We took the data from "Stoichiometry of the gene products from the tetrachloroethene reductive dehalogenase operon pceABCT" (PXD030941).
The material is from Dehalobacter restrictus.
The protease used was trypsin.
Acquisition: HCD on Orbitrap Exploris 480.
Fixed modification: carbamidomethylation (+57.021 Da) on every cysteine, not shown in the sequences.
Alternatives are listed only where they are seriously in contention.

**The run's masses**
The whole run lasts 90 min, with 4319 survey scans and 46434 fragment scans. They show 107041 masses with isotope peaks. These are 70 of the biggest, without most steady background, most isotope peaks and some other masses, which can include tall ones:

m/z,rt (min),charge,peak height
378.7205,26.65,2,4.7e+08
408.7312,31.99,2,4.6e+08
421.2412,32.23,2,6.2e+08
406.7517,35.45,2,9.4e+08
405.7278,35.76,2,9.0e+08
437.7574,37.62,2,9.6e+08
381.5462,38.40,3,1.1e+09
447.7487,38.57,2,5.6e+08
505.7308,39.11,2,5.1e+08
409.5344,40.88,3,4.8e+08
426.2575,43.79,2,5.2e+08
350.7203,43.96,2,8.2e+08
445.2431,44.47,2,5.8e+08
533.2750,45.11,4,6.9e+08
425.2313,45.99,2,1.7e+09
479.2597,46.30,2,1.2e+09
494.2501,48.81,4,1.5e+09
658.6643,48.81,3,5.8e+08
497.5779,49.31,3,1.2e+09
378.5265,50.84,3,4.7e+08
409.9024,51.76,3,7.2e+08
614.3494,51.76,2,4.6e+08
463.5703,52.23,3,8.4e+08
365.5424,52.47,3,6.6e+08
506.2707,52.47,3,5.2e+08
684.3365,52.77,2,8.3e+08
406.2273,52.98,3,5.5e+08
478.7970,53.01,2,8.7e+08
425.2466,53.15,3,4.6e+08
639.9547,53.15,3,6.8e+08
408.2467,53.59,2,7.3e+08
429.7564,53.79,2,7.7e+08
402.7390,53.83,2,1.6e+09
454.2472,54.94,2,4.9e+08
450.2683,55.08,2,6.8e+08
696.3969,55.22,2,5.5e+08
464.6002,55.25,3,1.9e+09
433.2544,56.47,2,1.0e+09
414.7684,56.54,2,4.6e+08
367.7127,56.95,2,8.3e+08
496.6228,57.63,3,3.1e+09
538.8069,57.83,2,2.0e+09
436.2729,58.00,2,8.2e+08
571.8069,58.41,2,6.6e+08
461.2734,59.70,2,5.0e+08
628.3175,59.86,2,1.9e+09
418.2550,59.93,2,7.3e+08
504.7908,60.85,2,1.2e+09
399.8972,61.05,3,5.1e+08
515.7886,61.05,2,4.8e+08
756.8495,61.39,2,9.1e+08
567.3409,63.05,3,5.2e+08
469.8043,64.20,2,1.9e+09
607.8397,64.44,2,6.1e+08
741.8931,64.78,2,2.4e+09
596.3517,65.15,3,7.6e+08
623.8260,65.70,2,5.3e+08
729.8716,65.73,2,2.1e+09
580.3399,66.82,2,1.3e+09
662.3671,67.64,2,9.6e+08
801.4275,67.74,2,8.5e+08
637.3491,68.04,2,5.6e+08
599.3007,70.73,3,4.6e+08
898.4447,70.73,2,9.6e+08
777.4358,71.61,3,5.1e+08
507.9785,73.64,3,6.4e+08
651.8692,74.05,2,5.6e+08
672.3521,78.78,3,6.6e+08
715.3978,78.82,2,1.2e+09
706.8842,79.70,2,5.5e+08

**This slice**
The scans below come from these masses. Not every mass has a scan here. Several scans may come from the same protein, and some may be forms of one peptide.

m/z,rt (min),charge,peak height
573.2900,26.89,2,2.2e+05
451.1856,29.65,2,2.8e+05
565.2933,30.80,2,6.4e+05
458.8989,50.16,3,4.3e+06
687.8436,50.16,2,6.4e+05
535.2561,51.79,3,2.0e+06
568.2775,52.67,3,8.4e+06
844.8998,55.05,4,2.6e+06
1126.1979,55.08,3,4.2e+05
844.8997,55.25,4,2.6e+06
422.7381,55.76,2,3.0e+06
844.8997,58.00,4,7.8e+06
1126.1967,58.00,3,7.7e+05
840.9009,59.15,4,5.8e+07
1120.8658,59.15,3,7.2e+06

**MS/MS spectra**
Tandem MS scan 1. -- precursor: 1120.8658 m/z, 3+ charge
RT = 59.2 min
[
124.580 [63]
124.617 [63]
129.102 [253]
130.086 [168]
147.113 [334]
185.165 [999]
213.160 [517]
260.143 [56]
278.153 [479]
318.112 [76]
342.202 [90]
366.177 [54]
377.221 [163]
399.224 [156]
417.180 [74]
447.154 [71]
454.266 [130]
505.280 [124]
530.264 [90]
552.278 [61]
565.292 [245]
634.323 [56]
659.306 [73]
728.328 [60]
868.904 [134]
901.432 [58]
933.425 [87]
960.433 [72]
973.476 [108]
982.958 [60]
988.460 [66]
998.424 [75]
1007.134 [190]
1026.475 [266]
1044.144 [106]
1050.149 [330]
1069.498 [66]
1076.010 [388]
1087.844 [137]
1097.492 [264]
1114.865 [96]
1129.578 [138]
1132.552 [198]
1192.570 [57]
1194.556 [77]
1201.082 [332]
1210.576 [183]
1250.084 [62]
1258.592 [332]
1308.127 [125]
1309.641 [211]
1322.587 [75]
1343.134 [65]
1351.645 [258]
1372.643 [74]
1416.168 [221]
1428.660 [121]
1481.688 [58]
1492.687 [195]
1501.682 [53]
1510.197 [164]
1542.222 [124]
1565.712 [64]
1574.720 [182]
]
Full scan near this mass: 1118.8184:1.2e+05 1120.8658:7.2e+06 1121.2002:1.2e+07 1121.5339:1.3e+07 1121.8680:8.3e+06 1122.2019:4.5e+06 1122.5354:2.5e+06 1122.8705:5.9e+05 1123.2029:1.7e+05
Possible identities:
#1 VIEGMESVDHIVSVESNYQDRPNQEQVMK | near certain, 99%
From: Peptidyl-prolyl cis-trans isomerase (GQ588_03165, A0A857DGW0)
Fragment ions: {"y1-H2O": 129.102, "y1-NH3": 130.086, "y1": 147.113, "a2": 185.165, "b2": 213.160, "y2-H2O": 260.143, "y2": 278.153, "int EGM": 318.112, "b3": 342.202, "int DHI": 366.177, "y3": 377.221, "b4": 399.224, "int EGME": 447.154, "y4": 505.280, "b5": 530.264, "y9^2": 565.292, "y5": 634.323, "b6": 659.306, "b7-H2O": 728.328, "y14^2": 868.904, "y15^2": 933.425, "b9": 960.433, "y8": 973.476, "y16^2": 982.958, "y26^3": 1007.134, "y17^2": 1026.475, "y27^3": 1050.149, "a10": 1069.498, "y18^2": 1076.010, "y28^3": 1087.844, "b10": 1097.492, "p-H2O^3": 1114.865, "y9": 1129.578, "y19^2": 1132.552, "b11-H2O": 1192.570, "b21^2": 1194.556, "y20^2": 1201.082, "b11": 1210.576, "y21-NH3^2": 1250.084, "y21^2": 1258.592, "y22^2": 1308.127, "b12": 1309.641, "y23-NH3^2": 1343.134, "y23^2": 1351.645, "y24^2": 1416.168, "b25^2": 1428.660, "y25^2": 1481.688, "b26^2": 1492.687, "y26-NH3^2": 1501.682, "y26^2": 1510.197, "b27^2": 1542.222, "y27-H2O^2": 1565.712, "y27^2": 1574.720}

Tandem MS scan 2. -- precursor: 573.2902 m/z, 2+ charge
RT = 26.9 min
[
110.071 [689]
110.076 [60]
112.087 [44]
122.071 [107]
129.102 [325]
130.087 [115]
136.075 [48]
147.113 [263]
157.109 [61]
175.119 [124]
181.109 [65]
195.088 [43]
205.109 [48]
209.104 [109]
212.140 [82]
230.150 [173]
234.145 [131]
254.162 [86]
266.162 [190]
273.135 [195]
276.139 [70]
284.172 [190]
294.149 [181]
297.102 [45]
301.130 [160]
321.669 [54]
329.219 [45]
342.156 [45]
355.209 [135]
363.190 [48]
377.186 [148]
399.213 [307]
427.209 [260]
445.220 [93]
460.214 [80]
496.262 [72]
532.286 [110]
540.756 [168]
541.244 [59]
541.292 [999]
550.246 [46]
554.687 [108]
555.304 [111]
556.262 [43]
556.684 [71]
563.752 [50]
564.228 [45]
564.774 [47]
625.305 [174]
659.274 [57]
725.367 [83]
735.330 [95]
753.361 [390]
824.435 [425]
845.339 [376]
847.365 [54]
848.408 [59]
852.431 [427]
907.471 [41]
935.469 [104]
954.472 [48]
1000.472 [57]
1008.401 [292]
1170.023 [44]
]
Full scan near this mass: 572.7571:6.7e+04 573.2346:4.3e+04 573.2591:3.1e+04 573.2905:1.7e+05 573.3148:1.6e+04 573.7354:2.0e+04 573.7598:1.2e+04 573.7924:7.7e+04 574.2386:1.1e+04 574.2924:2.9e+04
Possible identities:
#1 RPNQEQVM[Oxidation]K | near certain, 99%
From: Peptidyl-prolyl cis-trans isomerase (GQ588_03165, A0A857DGW0)
Fragment ions: {"immonium R-NH3": 112.087, "y1-H2O": 129.102, "y1-NH3": 130.087, "y1": 147.113, "y2-CH4SO": 230.150, "b2": 254.162, "y2-H2O": 276.139, "y2": 294.149, "y3-CH4SO": 329.219, "b6^2": 377.186, "b4": 496.262, "p-CH4SO^2": 541.292, "p-NH3^2": 564.774, "b5": 625.305, "a6": 725.367, "b6": 753.361, "a7": 824.435, "b7": 852.431, "b8-CH4SO": 935.469}

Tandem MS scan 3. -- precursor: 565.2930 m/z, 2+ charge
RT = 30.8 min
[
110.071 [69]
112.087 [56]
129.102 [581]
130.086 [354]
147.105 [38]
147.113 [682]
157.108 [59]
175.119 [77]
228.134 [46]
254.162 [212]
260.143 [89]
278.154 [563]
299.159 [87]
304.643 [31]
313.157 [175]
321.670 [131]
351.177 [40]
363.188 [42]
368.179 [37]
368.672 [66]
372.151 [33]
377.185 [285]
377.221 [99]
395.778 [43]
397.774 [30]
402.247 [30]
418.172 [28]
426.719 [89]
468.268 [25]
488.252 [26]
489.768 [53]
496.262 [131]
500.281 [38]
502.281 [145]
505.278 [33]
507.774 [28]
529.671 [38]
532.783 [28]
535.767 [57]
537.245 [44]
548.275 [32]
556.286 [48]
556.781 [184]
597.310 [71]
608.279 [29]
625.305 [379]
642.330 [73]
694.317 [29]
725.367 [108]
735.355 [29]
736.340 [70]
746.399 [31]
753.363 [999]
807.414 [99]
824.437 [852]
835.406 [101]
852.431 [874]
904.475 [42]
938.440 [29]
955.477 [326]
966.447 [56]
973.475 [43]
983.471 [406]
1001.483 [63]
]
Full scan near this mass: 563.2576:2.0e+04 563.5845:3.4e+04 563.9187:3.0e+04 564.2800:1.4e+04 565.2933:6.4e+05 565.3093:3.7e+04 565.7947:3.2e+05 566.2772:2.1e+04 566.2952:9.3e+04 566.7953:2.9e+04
Compared with scan 2, this peptide measures about 15.99 Da lighter. Shared peaks include scan 2's b2, b4, b5, b6, b6^2, b7 and y1. Shifted by that mass: that scan's y2 to 278.154.
Possible identities:
#1 RPNQEQVMK | near certain, 99%
From: Peptidyl-prolyl cis-trans isomerase (GQ588_03165, A0A857DGW0)
Fragment ions: {"immonium R-NH3": 112.087, "y1-H2O": 129.102, "y1-NH3": 130.086, "y1": 147.113, "int QV": 228.134, "b2": 254.162, "y2-H2O": 260.143, "y2": 278.154, "b5-NH3^2": 304.643, "b5^2": 313.157, "b3-NH3": 351.177, "b6-H2O^2": 368.179, "b6-NH3^2": 368.672, "int NQE": 372.151, "b6^2": 377.185, "y3": 377.221, "b7^2": 426.719, "a4": 468.268, "y4-NH3": 488.252, "b4": 496.262, "y4": 505.278, "p-H2O^2": 556.286, "p-NH3^2": 556.781, "a5": 597.310, "b5-NH3": 608.279, "b5": 625.305, "a6": 725.367, "b6-H2O": 735.355, "b6-NH3": 736.340, "b6": 753.363, "a7": 824.437, "b7-NH3": 835.406, "b7": 852.431, "a8": 955.477, "b8-NH3": 966.447, "y8": 973.475, "b8": 983.471}

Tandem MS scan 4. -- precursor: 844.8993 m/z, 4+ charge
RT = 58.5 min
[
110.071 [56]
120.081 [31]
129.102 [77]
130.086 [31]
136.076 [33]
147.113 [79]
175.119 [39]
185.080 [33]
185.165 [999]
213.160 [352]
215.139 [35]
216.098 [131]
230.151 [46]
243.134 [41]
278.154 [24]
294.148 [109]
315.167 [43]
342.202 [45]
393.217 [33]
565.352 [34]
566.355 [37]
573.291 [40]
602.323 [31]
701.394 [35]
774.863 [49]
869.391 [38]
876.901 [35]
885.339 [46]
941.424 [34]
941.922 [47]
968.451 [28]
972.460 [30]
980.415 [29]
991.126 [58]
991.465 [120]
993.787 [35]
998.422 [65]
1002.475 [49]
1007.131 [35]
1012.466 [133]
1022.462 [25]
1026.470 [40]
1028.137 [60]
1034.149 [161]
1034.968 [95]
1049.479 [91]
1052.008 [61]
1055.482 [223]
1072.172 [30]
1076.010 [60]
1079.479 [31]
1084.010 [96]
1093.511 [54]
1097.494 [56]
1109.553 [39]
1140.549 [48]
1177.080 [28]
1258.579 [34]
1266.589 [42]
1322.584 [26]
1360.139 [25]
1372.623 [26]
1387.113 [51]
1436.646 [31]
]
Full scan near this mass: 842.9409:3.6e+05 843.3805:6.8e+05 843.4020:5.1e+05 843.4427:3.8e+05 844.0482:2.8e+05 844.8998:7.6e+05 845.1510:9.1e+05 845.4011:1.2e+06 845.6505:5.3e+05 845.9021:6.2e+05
Against scan 1, this peptide measures about 15.99 Da heavier. Recurring here: scan 1's b2, b3, b10 and y1. Moved by the same mass, divided by the ion's charge: that scan's y2 to 294.148, y3 to 393.217, y9^2 to 573.291, y14^2 to 876.901, y15^2 to 941.424.
Possible identities:
#1 VIEGMESVDHIVSVESNYQDRPNQEQVM[Oxidation]K | very likely, 90%
From: Peptidyl-prolyl cis-trans isomerase (GQ588_03165, A0A857DGW0)
Fragment ions: {"immonium H": 110.071, "y1-H2O": 129.102, "y1-NH3": 130.086, "immonium Y": 136.076, "y1": 147.113, "a2": 185.165, "b2": 213.160, "int IE-CO": 215.139, "y2-CH4SO": 230.151, "int IE": 243.134, "y2": 294.148, "b3": 342.202, "y3": 393.217, "y9^2": 573.291, "y14^2": 876.901, "y15^2": 941.424, "y15^2 13C": 941.922, "y26^3": 1012.466, "y18-CH4SO^2": 1052.008, "y27^3": 1055.482, "b10-H2O": 1079.479, "y18^2": 1084.010, "b10": 1097.494, "y19^2": 1140.549, "y21^2": 1266.589}

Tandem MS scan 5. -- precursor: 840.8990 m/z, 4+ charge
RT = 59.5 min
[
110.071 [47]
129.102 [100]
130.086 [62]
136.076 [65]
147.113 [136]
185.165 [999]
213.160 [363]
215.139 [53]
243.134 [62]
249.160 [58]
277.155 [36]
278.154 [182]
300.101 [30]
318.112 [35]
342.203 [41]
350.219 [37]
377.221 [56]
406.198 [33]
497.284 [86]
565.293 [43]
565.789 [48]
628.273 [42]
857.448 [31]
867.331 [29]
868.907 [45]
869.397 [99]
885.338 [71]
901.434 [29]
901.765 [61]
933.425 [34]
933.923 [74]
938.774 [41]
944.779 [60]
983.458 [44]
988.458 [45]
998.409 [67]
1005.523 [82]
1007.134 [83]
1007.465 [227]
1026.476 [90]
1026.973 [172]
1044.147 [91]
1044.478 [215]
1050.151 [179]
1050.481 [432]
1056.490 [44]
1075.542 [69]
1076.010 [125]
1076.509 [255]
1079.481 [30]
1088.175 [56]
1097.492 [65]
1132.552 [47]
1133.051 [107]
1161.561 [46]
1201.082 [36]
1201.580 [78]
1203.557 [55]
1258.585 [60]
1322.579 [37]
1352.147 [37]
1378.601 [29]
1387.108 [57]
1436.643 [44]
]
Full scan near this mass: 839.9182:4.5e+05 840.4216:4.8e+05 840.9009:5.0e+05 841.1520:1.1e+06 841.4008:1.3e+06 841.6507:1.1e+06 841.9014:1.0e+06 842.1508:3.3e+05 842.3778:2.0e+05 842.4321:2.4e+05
The same neutral mass as scan 1, at another charge and at about the same time. Shared peaks include that scan's y15^2, y17^2, y18^2, y19^2, y20^2, y21^2, y26^3 and y27^3.
Possible identities:
#1 VIEGMESVDHIVSVESNYQDRPNQEQVMK | near certain, 99%
From: Peptidyl-prolyl cis-trans isomerase (GQ588_03165, A0A857DGW0)
Fragment ions: {"immonium H": 110.071, "y1-H2O": 129.102, "y1-NH3": 130.086, "immonium Y": 136.076, "y1": 147.113, "a2": 185.165, "b2": 213.160, "int IE-CO": 215.139, "int IE": 243.134, "y2": 278.154, "int EGM-H2O": 300.101, "int EGM": 318.112, "b3": 342.203, "int HIV": 350.219, "y3": 377.221, "y9^2": 565.293, "y9^2 13C": 565.789, "y14^2": 868.907, "y23^3": 901.434, "y23^3 13C": 901.765, "y15^2": 933.425, "y15^2 13C": 933.923, "y26^3": 1007.134, "y26^3 13C": 1007.465, "y17^2": 1026.476, "y17^2 13C": 1026.973, "y27^3": 1050.151, "b19-NH3^2": 1050.481, "y18^2": 1076.010, "y18^2 13C": 1076.509, "b10-H2O": 1079.481, "b10": 1097.492, "y19^2": 1132.552, "y19^2 13C": 1133.051, "y20^2": 1201.082, "y20^2 13C": 1201.580, "y21^2": 1258.585}

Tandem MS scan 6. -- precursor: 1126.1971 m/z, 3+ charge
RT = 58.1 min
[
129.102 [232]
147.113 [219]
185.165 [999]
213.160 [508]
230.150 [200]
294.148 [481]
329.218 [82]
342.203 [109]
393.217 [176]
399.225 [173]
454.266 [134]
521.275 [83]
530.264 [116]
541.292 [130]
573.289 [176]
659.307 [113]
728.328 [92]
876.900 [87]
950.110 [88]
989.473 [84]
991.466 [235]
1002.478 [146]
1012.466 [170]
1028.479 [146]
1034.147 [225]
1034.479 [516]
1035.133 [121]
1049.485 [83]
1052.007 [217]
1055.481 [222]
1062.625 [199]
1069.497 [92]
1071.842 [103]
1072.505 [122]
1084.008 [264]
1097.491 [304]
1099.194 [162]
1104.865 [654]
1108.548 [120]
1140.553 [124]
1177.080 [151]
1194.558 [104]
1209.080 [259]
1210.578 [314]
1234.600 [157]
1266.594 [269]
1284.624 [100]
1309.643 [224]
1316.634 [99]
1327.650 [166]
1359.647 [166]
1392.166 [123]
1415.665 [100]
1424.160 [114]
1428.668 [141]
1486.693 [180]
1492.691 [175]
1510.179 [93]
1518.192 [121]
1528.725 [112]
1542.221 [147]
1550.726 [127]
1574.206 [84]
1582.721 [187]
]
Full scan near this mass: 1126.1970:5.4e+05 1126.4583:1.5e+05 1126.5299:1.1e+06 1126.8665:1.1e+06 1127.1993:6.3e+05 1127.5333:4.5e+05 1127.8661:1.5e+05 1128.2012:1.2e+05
Same neutral mass as scan 4, at another charge and at about the same time. The peaks in common include scan 4's y3, y9^2, y14^2, y18^2, y19^2, y21^2, y26^3 and y27^3.
Possible identities:
#1 VIEGMESVDHIVSVESNYQDRPNQEQVM[Oxidation]K | near certain, 99%
From: Peptidyl-prolyl cis-trans isomerase (GQ588_03165, A0A857DGW0)
Fragment ions: {"y1-H2O": 129.102, "y1": 147.113, "a2": 185.165, "b2": 213.160, "y2-CH4SO": 230.150, "y2": 294.148, "y3-CH4SO": 329.218, "b3": 342.203, "y3": 393.217, "b4": 399.225, "y4": 521.275, "b5": 530.264, "y9-CH4SO^2": 541.292, "y9^2": 573.289, "b6": 659.307, "b7-H2O": 728.328, "y14^2": 876.900, "y8": 989.473, "y17-CH4SO^2": 1002.478, "y26^3": 1012.466, "y17^2": 1034.479, "y18-CH4SO^2": 1052.007, "y27^3": 1055.481, "a10": 1069.497, "y18^2": 1084.008, "b10": 1097.491, "p-CH4SO^3": 1104.865, "y19-CH4SO^2": 1108.548, "y19^2": 1140.553, "y20-CH4SO^2": 1177.080, "b21^2": 1194.558, "y20^2": 1209.080, "b11": 1210.578, "y21-CH4SO^2": 1234.600, "y21^2": 1266.594, "b12": 1309.643, "y23-CH4SO^2": 1327.650, "y23^2": 1359.647, "y24-CH4SO^2": 1392.166, "y24-NH3^2": 1415.665, "y24^2": 1424.160, "b25^2": 1428.668, "b26^2": 1492.691, "y26^2": 1518.192, "b27^2": 1542.221, "y27-CH4SO^2": 1550.726, "y27-NH3^2": 1574.206, "y27^2": 1582.721}

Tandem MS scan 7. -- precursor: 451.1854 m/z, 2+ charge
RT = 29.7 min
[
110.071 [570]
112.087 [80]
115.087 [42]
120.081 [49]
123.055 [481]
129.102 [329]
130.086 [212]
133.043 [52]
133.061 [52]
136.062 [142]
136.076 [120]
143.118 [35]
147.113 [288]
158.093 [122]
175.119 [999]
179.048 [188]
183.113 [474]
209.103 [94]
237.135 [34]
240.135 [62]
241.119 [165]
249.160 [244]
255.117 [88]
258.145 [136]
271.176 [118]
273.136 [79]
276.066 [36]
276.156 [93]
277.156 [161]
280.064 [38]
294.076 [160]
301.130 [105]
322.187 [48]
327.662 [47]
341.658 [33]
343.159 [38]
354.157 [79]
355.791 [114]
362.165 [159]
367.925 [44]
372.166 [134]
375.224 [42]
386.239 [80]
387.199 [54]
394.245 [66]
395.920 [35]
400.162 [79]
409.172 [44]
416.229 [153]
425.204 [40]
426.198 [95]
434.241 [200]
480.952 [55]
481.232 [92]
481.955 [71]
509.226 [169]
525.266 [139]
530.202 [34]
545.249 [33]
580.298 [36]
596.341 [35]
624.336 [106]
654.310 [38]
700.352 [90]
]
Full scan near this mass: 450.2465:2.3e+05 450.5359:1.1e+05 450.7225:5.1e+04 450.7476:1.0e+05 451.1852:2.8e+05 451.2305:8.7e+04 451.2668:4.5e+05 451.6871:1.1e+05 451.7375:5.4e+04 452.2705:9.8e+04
Possible identities:
#1 HYAHVDC | very likely, 95%
Fragment ions: {"immonium H": 110.071, "immonium C(cam)": 133.043, "immonium Y": 136.076, "y1": 179.048, "b4^2": 255.117, "a2": 273.136, "y2-H2O": 276.066, "y2": 294.076, "b2": 301.130, "b3-H2O": 354.157, "b6^2": 362.165, "b3": 372.166, "a4": 481.232, "b4": 509.226, "y4": 530.202}

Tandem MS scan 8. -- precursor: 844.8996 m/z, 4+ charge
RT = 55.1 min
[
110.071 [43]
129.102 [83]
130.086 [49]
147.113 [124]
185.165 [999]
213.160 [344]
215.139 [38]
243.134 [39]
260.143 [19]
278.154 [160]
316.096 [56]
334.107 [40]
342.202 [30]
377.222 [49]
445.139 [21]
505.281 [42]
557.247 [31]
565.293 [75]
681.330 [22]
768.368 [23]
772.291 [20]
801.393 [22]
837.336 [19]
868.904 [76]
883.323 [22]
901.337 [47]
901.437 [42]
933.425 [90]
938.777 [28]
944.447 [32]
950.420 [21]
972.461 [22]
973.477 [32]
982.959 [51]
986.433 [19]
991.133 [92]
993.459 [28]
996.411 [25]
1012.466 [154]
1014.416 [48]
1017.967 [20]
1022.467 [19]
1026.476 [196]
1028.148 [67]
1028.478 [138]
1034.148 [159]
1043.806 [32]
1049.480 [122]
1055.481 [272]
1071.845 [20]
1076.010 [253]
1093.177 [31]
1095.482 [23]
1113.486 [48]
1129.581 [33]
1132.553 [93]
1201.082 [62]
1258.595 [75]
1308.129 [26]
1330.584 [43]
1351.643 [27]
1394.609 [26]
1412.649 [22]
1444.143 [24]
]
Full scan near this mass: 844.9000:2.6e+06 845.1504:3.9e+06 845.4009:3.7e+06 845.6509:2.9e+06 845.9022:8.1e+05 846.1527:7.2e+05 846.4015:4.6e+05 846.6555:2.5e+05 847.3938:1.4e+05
Same neutral mass as scan 6, at another charge, but 3 min earlier. A modification may sit on another residue here, which would move the fragments between the two sites. The peaks in common include scan 6's b2, b3, y1, y26^3 and y27^3.
Possible identities:
#1 VIEGM[Oxidation]ESVDHIVSVESNYQDRPNQEQVMK | near certain, 99%
From: Peptidyl-prolyl cis-trans isomerase (GQ588_03165, A0A857DGW0)
Fragment ions: {"immonium H": 110.071, "y1-H2O": 129.102, "y1-NH3": 130.086, "y1": 147.113, "a2": 185.165, "b2": 213.160, "int IE-CO": 215.139, "int IE": 243.134, "y2-H2O": 260.143, "y2": 278.154, "int EGM[Oxidation]-H2O": 316.096, "int EGM[Oxidation]": 334.107, "b3": 342.202, "y3": 377.222, "y4": 505.281, "b10^2": 557.247, "y9^2": 565.293, "y12^2": 768.368, "y14^2": 868.904, "y23^3": 901.437, "y15^2": 933.425, "y24^3": 944.447, "y8": 973.477, "y16^2": 982.959, "y25^3": 993.459, "y26^3": 1012.466, "y17-NH3^2": 1017.967, "y17^2": 1026.476, "y27^3": 1055.481, "y18^2": 1076.010, "y28^3": 1093.177, "b10-H2O": 1095.482, "b10": 1113.486, "y9": 1129.581, "y19^2": 1132.553, "y20^2": 1201.082, "y21^2": 1258.595, "y23^2": 1351.643}

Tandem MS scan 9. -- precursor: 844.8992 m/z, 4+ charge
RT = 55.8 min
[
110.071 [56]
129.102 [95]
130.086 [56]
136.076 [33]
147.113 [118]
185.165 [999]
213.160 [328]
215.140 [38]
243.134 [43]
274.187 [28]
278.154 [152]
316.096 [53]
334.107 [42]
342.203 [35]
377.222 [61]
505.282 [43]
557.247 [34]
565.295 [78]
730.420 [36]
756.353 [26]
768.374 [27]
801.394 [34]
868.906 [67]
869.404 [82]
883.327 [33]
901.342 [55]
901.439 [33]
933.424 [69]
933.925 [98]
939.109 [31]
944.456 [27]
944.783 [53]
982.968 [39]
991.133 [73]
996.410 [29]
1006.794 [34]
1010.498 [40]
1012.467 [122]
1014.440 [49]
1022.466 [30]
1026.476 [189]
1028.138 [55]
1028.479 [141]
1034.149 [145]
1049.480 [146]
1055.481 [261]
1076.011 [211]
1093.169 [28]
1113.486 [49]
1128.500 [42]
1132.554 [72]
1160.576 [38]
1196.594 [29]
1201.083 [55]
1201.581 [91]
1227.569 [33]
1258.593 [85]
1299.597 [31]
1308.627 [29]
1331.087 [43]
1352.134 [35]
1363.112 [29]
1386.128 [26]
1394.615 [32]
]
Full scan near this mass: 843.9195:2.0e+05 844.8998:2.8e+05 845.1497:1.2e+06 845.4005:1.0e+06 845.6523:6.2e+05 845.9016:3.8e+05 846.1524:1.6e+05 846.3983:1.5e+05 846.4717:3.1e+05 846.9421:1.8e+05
The same precursor as scan 4, but 3 min earlier. A modification may sit on another residue here, which would move the fragments between the two sites. The peaks in common include that scan's b2, b3, y1, y26^3 and y27^3.
Possible identities:
#1 VIEGM[Oxidation]ESVDHIVSVESNYQDRPNQEQVMK | near certain, 99%
From: Peptidyl-prolyl cis-trans isomerase (GQ588_03165, A0A857DGW0)
Fragment ions: {"immonium H": 110.071, "y1-H2O": 129.102, "y1-NH3": 130.086, "immonium Y": 136.076, "y1": 147.113, "a2": 185.165, "b2": 213.160, "int IE-CO": 215.140, "int IE": 243.134, "y2": 278.154, "int EGM[Oxidation]-H2O": 316.096, "int EGM[Oxidation]": 334.107, "b3": 342.203, "y3": 377.222, "y4": 505.282, "b10^2": 557.247, "y9^2": 565.295, "y12^2": 768.374, "y14^2": 868.906, "y14^2 13C": 869.404, "y23^3": 901.439, "y15^2": 933.424, "y15^2 13C": 933.925, "y24^3": 944.456, "y24^3 13C": 944.783, "y16^2": 982.968, "y26^3": 1012.467, "y17^2": 1026.476, "y27^3": 1055.481, "y18^2": 1076.011, "y28^3": 1093.169, "b10": 1113.486, "y19^2": 1132.554, "y20^2": 1201.083, "y20^2 13C": 1201.581, "y10-NH3": 1227.569, "y21^2": 1258.593, "b23-NH3^2": 1299.597}

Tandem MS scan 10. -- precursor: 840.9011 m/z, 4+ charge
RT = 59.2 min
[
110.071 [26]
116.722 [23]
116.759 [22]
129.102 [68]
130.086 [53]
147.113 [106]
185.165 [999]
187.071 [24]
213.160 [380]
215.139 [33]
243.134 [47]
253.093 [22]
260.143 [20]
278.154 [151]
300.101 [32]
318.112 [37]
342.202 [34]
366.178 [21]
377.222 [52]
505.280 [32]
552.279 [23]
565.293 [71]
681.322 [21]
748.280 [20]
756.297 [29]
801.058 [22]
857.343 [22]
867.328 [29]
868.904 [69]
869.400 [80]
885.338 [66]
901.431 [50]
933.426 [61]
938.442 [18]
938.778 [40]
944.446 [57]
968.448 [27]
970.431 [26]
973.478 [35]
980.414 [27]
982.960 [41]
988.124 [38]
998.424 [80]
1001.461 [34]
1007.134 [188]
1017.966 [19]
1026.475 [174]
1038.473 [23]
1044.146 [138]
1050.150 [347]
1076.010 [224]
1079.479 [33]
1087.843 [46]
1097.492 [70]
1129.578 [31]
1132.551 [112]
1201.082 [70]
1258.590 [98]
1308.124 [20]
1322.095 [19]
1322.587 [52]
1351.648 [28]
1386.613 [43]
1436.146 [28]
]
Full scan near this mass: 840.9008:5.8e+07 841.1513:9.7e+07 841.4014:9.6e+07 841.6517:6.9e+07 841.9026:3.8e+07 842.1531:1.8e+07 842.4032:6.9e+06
Same neutral mass as scan 1, in a different charge state and at about the same time. The peaks in common include that scan's y19^2, y20^2, y21^2, y22^2, y23^2, y26^3, y27^3 and y28^3.
Possible identities:
#1 VIEGMESVDHIVSVESNYQDRPNQEQVMK | near certain, 99%
From: Peptidyl-prolyl cis-trans isomerase (GQ588_03165, A0A857DGW0)
Fragment ions: {"immonium H": 110.071, "y1-H2O": 129.102, "y1-NH3": 130.086, "y1": 147.113, "a2": 185.165, "int EG": 187.071, "b2": 213.160, "int IE-CO": 215.139, "int IE": 243.134, "int DH": 253.093, "y2-H2O": 260.143, "y2": 278.154, "int EGM-H2O": 300.101, "int EGM": 318.112, "b3": 342.202, "int DHI": 366.178, "y3": 377.222, "y4": 505.280, "y9^2": 565.293, "y20^3": 801.058, "y14^2": 868.904, "y14^2 13C": 869.400, "y23^3": 901.431, "y15^2": 933.426, "y24^3": 944.446, "y8": 973.478, "y16^2": 982.960, "y25^3": 988.124, "y26^3": 1007.134, "y17-NH3^2": 1017.966, "y17^2": 1026.475, "y27^3": 1050.150, "y18^2": 1076.010, "b10-H2O": 1079.479, "y28^3": 1087.843, "b10": 1097.492, "y9": 1129.578, "y19^2": 1132.551, "y20^2": 1201.082, "y21^2": 1258.590, "y22^2": 1308.124, "y23^2": 1351.648}

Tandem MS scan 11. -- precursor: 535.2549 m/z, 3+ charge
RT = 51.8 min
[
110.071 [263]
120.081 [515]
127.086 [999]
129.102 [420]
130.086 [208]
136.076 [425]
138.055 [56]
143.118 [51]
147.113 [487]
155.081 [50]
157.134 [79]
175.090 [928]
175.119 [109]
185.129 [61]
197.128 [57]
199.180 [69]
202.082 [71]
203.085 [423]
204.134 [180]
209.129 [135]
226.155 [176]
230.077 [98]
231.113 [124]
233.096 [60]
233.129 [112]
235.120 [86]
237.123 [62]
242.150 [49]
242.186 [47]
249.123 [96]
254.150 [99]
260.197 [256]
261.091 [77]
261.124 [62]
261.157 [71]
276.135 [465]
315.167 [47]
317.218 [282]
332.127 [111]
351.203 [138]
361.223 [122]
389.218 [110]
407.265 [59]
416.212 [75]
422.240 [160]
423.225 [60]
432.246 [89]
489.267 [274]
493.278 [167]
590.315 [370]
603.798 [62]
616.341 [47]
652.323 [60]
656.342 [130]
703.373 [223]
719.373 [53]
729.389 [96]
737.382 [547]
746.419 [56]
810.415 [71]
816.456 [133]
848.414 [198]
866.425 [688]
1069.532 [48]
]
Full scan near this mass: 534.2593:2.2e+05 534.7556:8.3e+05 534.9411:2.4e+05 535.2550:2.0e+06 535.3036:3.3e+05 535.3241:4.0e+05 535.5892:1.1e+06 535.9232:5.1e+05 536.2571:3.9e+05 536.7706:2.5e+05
Possible identities:
#1 NDAPHLDGQYAAFGK | near certain, 99%
From: Peptidyl-prolyl cis-trans isomerase (GQ588_03165, A0A857DGW0)
Fragment ions: {"immonium H": 110.071, "immonium F": 120.081, "y1-H2O": 129.102, "y1-NH3": 130.086, "immonium Y": 136.076, "y1": 147.113, "a2": 202.082, "y2": 204.134, "b2": 230.077, "int AFG": 276.135, "y3": 351.203, "y4": 422.240, "y5": 493.278, "y11^2": 603.798, "y12^2": 652.323, "y6": 656.342, "y10": 1069.532}

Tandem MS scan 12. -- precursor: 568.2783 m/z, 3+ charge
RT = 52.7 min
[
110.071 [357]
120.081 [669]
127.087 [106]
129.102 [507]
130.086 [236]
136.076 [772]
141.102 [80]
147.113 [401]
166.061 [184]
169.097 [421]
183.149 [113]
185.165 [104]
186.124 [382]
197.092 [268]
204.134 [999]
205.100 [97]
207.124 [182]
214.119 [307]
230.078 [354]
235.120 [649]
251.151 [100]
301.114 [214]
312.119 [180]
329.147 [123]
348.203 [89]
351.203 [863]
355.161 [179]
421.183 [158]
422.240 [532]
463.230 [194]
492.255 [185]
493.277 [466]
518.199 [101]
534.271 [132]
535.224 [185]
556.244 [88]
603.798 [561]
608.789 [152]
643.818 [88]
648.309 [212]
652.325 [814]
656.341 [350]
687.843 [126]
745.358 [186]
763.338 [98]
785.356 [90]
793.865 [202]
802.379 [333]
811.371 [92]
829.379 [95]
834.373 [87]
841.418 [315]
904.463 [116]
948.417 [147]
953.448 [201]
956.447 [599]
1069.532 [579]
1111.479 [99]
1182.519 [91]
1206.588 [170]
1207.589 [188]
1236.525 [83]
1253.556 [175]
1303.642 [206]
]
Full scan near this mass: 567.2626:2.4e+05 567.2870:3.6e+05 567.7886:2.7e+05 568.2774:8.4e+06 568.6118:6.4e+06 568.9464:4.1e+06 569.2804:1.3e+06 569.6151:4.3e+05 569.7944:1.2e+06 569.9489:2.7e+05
Against scan 11, this peptide measures about 99.07 Da heavier. The peaks in common include scan 11's y2, y3, y4, y5, y6, y10, y11^2 and y12^2. Shifted by that mass: that scan's b2 to 329.147 (b3 here).
Possible identities:
#1 VNDAPHLDGQYAAFGK | near certain, 99%
From: Peptidyl-prolyl cis-trans isomerase (GQ588_03165, A0A857DGW0)
Fragment ions: {"immonium H": 110.071, "immonium F": 120.081, "y1-H2O": 129.102, "y1-NH3": 130.086, "immonium Y": 136.076, "int AP-CO": 141.102, "y1": 147.113, "int AP": 169.097, "a2": 186.124, "b2-NH3": 197.092, "y2": 204.134, "int PH-CO": 207.124, "b2": 214.119, "int ND": 230.078, "int PH": 235.120, "int HL": 251.151, "int NDA": 301.114, "b3-NH3": 312.119, "b3": 329.147, "int PHL": 348.203, "y3": 351.203, "int DAPH": 421.183, "y4": 422.240, "int PHLD": 463.230, "y5": 493.277, "y11^2": 603.798, "y12-NH3^2": 643.818, "int PHLDGQ": 648.309, "y12^2": 652.325, "y6": 656.341, "y13^2": 687.843, "y14^2": 745.358, "y15-NH3^2": 793.865, "y15^2": 802.379, "y8": 841.418, "y9": 956.447, "y10": 1069.532, "y11": 1206.588, "y11 13C": 1207.589, "y12": 1303.642}

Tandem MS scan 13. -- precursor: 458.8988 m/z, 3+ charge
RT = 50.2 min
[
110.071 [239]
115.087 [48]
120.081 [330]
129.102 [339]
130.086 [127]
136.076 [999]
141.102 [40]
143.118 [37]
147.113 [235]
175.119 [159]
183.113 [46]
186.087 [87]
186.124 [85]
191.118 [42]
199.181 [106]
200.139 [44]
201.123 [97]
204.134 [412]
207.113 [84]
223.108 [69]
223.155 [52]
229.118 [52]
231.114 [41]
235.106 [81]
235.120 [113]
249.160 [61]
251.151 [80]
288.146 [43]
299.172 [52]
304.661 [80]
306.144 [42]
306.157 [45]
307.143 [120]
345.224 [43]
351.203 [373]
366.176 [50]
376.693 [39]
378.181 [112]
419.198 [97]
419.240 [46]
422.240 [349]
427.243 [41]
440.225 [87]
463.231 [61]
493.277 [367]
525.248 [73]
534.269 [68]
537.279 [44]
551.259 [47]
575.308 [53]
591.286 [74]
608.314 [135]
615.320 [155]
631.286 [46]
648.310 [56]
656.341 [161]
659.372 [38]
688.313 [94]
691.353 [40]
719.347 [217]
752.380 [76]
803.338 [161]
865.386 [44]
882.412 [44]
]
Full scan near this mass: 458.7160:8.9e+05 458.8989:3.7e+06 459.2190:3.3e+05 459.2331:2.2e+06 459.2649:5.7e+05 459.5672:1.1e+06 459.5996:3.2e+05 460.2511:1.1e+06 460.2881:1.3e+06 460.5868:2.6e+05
Against scan 11, the neutral mass is about 229.07 Da lighter. The peaks in common include that scan's y1, y2, y3, y4, y5 and y6.
Possible identities:
#1 APHLDGQYAAFGK | near certain, 99%
From: Peptidyl-prolyl cis-trans isomerase (GQ588_03165, A0A857DGW0)
Fragment ions: {"immonium H": 110.071, "immonium F": 120.081, "y1-H2O": 129.102, "y1-NH3": 130.086, "immonium Y": 136.076, "a2": 141.102, "y1": 147.113, "int GQ": 186.087, "y2-H2O": 186.124, "int LD-CO": 201.123, "y2": 204.134, "int YA-CO": 207.113, "int HL-CO": 223.155, "int LD": 229.118, "int YA": 235.106, "int PH": 235.120, "int HL": 251.151, "b3-H2O": 288.146, "int YAA": 306.144, "b3": 306.157, "y3": 351.203, "int HLD": 366.176, "b4": 419.240, "y4": 422.240, "int PHLD": 463.231, "y5": 493.277, "b5": 534.269, "b6": 591.286, "int PHLDGQ": 648.310, "y6": 656.341, "a7": 691.353, "b7": 719.347, "b8-NH3": 865.386, "b8": 882.412}

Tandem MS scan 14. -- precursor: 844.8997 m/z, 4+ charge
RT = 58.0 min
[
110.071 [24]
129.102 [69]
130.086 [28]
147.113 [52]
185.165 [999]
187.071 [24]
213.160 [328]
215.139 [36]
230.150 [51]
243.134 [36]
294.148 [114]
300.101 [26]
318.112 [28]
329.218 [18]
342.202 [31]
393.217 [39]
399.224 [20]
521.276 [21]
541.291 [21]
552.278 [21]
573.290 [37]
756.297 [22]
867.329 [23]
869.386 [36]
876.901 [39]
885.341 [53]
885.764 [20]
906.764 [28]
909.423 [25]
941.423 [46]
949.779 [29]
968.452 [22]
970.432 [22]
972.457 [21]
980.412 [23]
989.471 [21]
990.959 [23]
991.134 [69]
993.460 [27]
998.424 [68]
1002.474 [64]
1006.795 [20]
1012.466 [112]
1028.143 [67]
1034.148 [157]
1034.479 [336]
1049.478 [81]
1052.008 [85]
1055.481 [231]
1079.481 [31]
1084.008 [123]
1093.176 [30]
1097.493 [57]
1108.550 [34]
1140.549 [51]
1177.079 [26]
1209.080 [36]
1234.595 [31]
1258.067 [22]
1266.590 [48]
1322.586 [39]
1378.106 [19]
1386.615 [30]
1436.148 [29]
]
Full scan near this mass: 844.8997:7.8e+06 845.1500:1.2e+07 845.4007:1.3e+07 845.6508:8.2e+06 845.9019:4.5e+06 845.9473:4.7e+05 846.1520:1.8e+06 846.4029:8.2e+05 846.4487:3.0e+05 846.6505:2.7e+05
Same neutral mass as scan 6, in a different charge state and at about the same time. Shared peaks include that scan's y14^2, y17^2, y18^2, y19^2, y20^2, y21^2, y26^3 and y27^3.
Possible identities:
#1 VIEGMESVDHIVSVESNYQDRPNQEQVM[Oxidation]K | near certain, 99%
From: Peptidyl-prolyl cis-trans isomerase (GQ588_03165, A0A857DGW0)
Fragment ions: {"immonium H": 110.071, "y1-H2O": 129.102, "y1-NH3": 130.086, "y1": 147.113, "a2": 185.165, "int EG": 187.071, "b2": 213.160, "int IE-CO": 215.139, "y2-CH4SO": 230.150, "int IE": 243.134, "y2": 294.148, "int EGM-H2O": 300.101, "int EGM": 318.112, "y3-CH4SO": 329.218, "b3": 342.202, "y3": 393.217, "b4": 399.224, "y4": 521.276, "y9-CH4SO^2": 541.291, "y9^2": 573.290, "y14^2": 876.901, "y23^3": 906.764, "y15-CH4SO^2": 909.423, "y15^2": 941.423, "y24^3": 949.779, "y8": 989.471, "y16^2": 990.959, "y25^3": 993.460, "y17-CH4SO^2": 1002.474, "y26^3": 1012.466, "y17^2": 1034.479, "y18-CH4SO^2": 1052.008, "y27^3": 1055.481, "b10-H2O": 1079.481, "y18^2": 1084.008, "y28^3": 1093.176, "b10": 1097.493, "y19-CH4SO^2": 1108.550, "y19^2": 1140.549, "y20-CH4SO^2": 1177.079, "y20^2": 1209.080, "y21-CH4SO^2": 1234.595, "y21^2": 1266.590}

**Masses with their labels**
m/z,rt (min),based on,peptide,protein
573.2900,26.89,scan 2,RPNQEQVM[Oxidation]K,Peptidyl-prolyl cis-trans isomerase (A0A857DGW0)
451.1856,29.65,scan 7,HYAHVDC,-
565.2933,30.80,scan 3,RPNQEQVMK,Peptidyl-prolyl cis-trans isomerase (A0A857DGW0)
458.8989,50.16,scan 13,APHLDGQYAAFGK,Peptidyl-prolyl cis-trans isomerase (A0A857DGW0)
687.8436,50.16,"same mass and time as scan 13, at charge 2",APHLDGQYAAFGK,Peptidyl-prolyl cis-trans isomerase (A0A857DGW0)
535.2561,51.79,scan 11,NDAPHLDGQYAAFGK,Peptidyl-prolyl cis-trans isomerase (A0A857DGW0)
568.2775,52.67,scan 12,VNDAPHLDGQYAAFGK,Peptidyl-prolyl cis-trans isomerase (A0A857DGW0)
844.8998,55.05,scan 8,VIEGM[Oxidation]ESVDHIVSVESNYQDRPNQEQVMK,Peptidyl-prolyl cis-trans isomerase (A0A857DGW0)
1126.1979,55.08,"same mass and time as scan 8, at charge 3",VIEGM[Oxidation]ESVDHIVSVESNYQDRPNQEQVMK,Peptidyl-prolyl cis-trans isomerase (A0A857DGW0)
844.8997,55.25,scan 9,VIEGM[Oxidation]ESVDHIVSVESNYQDRPNQEQVMK,Peptidyl-prolyl cis-trans isomerase (A0A857DGW0)
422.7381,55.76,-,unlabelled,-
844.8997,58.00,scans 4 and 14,VIEGMESVDHIVSVESNYQDRPNQEQVM[Oxidation]K,Peptidyl-prolyl cis-trans isomerase (A0A857DGW0)
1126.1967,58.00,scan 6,VIEGMESVDHIVSVESNYQDRPNQEQVM[Oxidation]K,Peptidyl-prolyl cis-trans isomerase (A0A857DGW0)
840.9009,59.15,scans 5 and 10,VIEGMESVDHIVSVESNYQDRPNQEQVMK,Peptidyl-prolyl cis-trans isomerase (A0A857DGW0)
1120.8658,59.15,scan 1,VIEGMESVDHIVSVESNYQDRPNQEQVMK,Peptidyl-prolyl cis-trans isomerase (A0A857DGW0)

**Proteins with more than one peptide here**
- Scans 1, 2, 3, 4, 5, 6, 8, 9, 10, 11, 12, 13 and 14: 5 peptides of Peptidyl-prolyl cis-trans isomerase (GQ588_03165, A0A857DGW0). These scans cover residues 111-155 of its 172 residues.